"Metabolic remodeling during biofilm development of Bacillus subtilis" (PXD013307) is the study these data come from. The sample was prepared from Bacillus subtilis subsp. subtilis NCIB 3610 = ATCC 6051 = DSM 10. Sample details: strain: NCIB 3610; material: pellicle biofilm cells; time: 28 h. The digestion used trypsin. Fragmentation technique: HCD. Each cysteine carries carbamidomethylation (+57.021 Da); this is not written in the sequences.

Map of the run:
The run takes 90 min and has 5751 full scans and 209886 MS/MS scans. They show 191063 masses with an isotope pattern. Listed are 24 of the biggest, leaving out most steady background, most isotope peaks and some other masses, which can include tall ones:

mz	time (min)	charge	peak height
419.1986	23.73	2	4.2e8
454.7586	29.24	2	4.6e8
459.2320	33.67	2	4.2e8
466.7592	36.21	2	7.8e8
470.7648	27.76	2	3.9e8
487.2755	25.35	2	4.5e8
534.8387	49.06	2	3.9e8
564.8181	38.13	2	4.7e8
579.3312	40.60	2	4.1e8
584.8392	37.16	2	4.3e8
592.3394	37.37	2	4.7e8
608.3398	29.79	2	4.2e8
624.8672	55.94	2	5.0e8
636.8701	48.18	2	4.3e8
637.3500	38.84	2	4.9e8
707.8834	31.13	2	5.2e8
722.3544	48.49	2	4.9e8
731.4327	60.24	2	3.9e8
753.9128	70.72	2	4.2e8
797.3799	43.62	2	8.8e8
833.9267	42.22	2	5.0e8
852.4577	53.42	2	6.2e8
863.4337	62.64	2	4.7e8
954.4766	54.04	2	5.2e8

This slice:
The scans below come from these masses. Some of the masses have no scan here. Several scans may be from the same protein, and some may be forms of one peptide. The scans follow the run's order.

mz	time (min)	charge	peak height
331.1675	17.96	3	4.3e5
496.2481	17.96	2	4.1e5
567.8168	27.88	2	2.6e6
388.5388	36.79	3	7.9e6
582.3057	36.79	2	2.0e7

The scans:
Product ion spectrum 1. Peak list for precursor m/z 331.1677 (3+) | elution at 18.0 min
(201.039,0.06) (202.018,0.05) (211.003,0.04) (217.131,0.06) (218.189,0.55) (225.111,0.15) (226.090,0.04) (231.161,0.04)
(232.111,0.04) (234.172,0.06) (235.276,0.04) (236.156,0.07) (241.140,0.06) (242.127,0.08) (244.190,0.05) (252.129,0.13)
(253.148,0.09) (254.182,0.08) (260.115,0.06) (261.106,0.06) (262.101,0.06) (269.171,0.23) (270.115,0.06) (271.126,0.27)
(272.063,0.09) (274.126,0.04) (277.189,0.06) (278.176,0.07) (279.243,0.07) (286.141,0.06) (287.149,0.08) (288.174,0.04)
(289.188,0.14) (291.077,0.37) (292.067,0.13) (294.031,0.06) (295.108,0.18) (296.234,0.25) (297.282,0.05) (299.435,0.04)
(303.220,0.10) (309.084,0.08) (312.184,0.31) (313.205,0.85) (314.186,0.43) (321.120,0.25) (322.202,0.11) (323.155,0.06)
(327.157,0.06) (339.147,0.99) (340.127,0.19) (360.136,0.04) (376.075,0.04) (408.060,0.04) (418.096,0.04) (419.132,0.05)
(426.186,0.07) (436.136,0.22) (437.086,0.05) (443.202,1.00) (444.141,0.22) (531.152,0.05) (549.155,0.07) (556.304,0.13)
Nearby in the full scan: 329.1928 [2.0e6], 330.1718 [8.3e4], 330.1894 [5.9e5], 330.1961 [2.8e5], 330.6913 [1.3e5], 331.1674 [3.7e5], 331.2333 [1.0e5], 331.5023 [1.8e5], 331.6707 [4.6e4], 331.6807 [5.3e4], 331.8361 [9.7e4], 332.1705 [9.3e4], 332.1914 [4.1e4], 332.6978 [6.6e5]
Possible peptides:
1) HSNPLMHR (confidence 0.98)
Protein: Uncharacterized protein YceG (yceG, O34809)
Assignments: 443.202 -> y3; 339.147 -> b3; 312.184 -> y2; 321.120 -> b3-H2O; 556.304 -> y4; 426.186 -> y3-NH3

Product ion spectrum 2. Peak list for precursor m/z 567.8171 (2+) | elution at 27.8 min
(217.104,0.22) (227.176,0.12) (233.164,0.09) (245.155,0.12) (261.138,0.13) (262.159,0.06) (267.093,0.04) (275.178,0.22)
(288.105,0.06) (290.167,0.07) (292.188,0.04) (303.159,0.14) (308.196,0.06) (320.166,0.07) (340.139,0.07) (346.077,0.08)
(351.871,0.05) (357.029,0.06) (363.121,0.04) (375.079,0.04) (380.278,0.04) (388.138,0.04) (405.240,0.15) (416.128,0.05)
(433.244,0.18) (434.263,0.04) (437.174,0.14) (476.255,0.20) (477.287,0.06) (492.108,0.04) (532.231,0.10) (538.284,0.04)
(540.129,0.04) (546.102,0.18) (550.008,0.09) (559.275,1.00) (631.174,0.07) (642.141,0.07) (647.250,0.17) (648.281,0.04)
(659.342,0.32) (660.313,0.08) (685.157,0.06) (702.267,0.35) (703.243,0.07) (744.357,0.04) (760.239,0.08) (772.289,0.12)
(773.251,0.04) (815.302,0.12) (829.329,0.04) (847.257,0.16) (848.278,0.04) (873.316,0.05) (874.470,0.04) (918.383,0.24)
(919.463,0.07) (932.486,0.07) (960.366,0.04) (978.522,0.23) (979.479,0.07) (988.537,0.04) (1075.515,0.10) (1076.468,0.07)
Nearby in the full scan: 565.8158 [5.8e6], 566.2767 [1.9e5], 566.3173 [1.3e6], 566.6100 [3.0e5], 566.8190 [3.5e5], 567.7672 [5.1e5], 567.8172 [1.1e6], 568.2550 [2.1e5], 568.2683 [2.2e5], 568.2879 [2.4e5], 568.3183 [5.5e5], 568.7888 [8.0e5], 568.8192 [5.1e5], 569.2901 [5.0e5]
Possible peptides:
1) RYIPELTSR (confidence 0.90)
Protein: DNA polymerase I (polA, O34996)
Assignments: 559.275 -> parent-NH3 2+; 659.342 -> b5; 978.522 -> y8; 433.244 -> b3; 405.240 -> a3; 303.159 -> y5 2+; 320.166 -> b2; 262.159 -> y2; 292.188 -> a2

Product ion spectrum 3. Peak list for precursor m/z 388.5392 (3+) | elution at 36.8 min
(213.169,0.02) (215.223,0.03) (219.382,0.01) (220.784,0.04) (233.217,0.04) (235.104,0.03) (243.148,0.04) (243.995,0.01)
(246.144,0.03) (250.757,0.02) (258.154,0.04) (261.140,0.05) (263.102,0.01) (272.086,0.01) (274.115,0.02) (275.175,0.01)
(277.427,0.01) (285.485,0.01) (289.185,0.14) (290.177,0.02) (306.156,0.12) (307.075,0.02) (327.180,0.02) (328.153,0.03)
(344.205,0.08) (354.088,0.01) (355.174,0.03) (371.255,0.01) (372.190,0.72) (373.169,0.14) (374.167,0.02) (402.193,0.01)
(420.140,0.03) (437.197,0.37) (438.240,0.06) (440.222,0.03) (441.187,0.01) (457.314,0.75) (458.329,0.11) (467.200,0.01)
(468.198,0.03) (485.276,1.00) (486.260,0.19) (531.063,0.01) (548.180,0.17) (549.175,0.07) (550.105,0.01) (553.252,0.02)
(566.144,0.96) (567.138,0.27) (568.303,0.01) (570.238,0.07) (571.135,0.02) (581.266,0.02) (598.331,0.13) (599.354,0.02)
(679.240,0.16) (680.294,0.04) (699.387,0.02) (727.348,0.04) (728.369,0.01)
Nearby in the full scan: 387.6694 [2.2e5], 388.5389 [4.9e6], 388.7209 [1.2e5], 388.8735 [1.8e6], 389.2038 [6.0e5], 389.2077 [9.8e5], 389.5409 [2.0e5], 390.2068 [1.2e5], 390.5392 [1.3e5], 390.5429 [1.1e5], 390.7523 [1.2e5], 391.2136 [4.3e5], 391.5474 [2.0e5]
Possible peptides:
1) RTNLLEMMR (confidence 0.98)
Protein: Isochorismatase (dhbB, P45743)
Assignments: 485.276 -> b4; 372.190 -> b3; 437.197 -> y3; 306.156 -> y2; 344.205 -> a3; 243.148 -> b4 2+; 258.154 -> b2; 355.174 -> b3-NH3; 374.167 -> internal LEM

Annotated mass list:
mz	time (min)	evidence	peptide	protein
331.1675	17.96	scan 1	HSNPLMHR	yceG
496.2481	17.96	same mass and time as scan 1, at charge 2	HSNPLMHR	yceG
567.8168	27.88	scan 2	RYIPELTSR	polA
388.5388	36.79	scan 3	RTNLLEMMR	dhbB
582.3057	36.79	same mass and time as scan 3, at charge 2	RTNLLEMMR	dhbB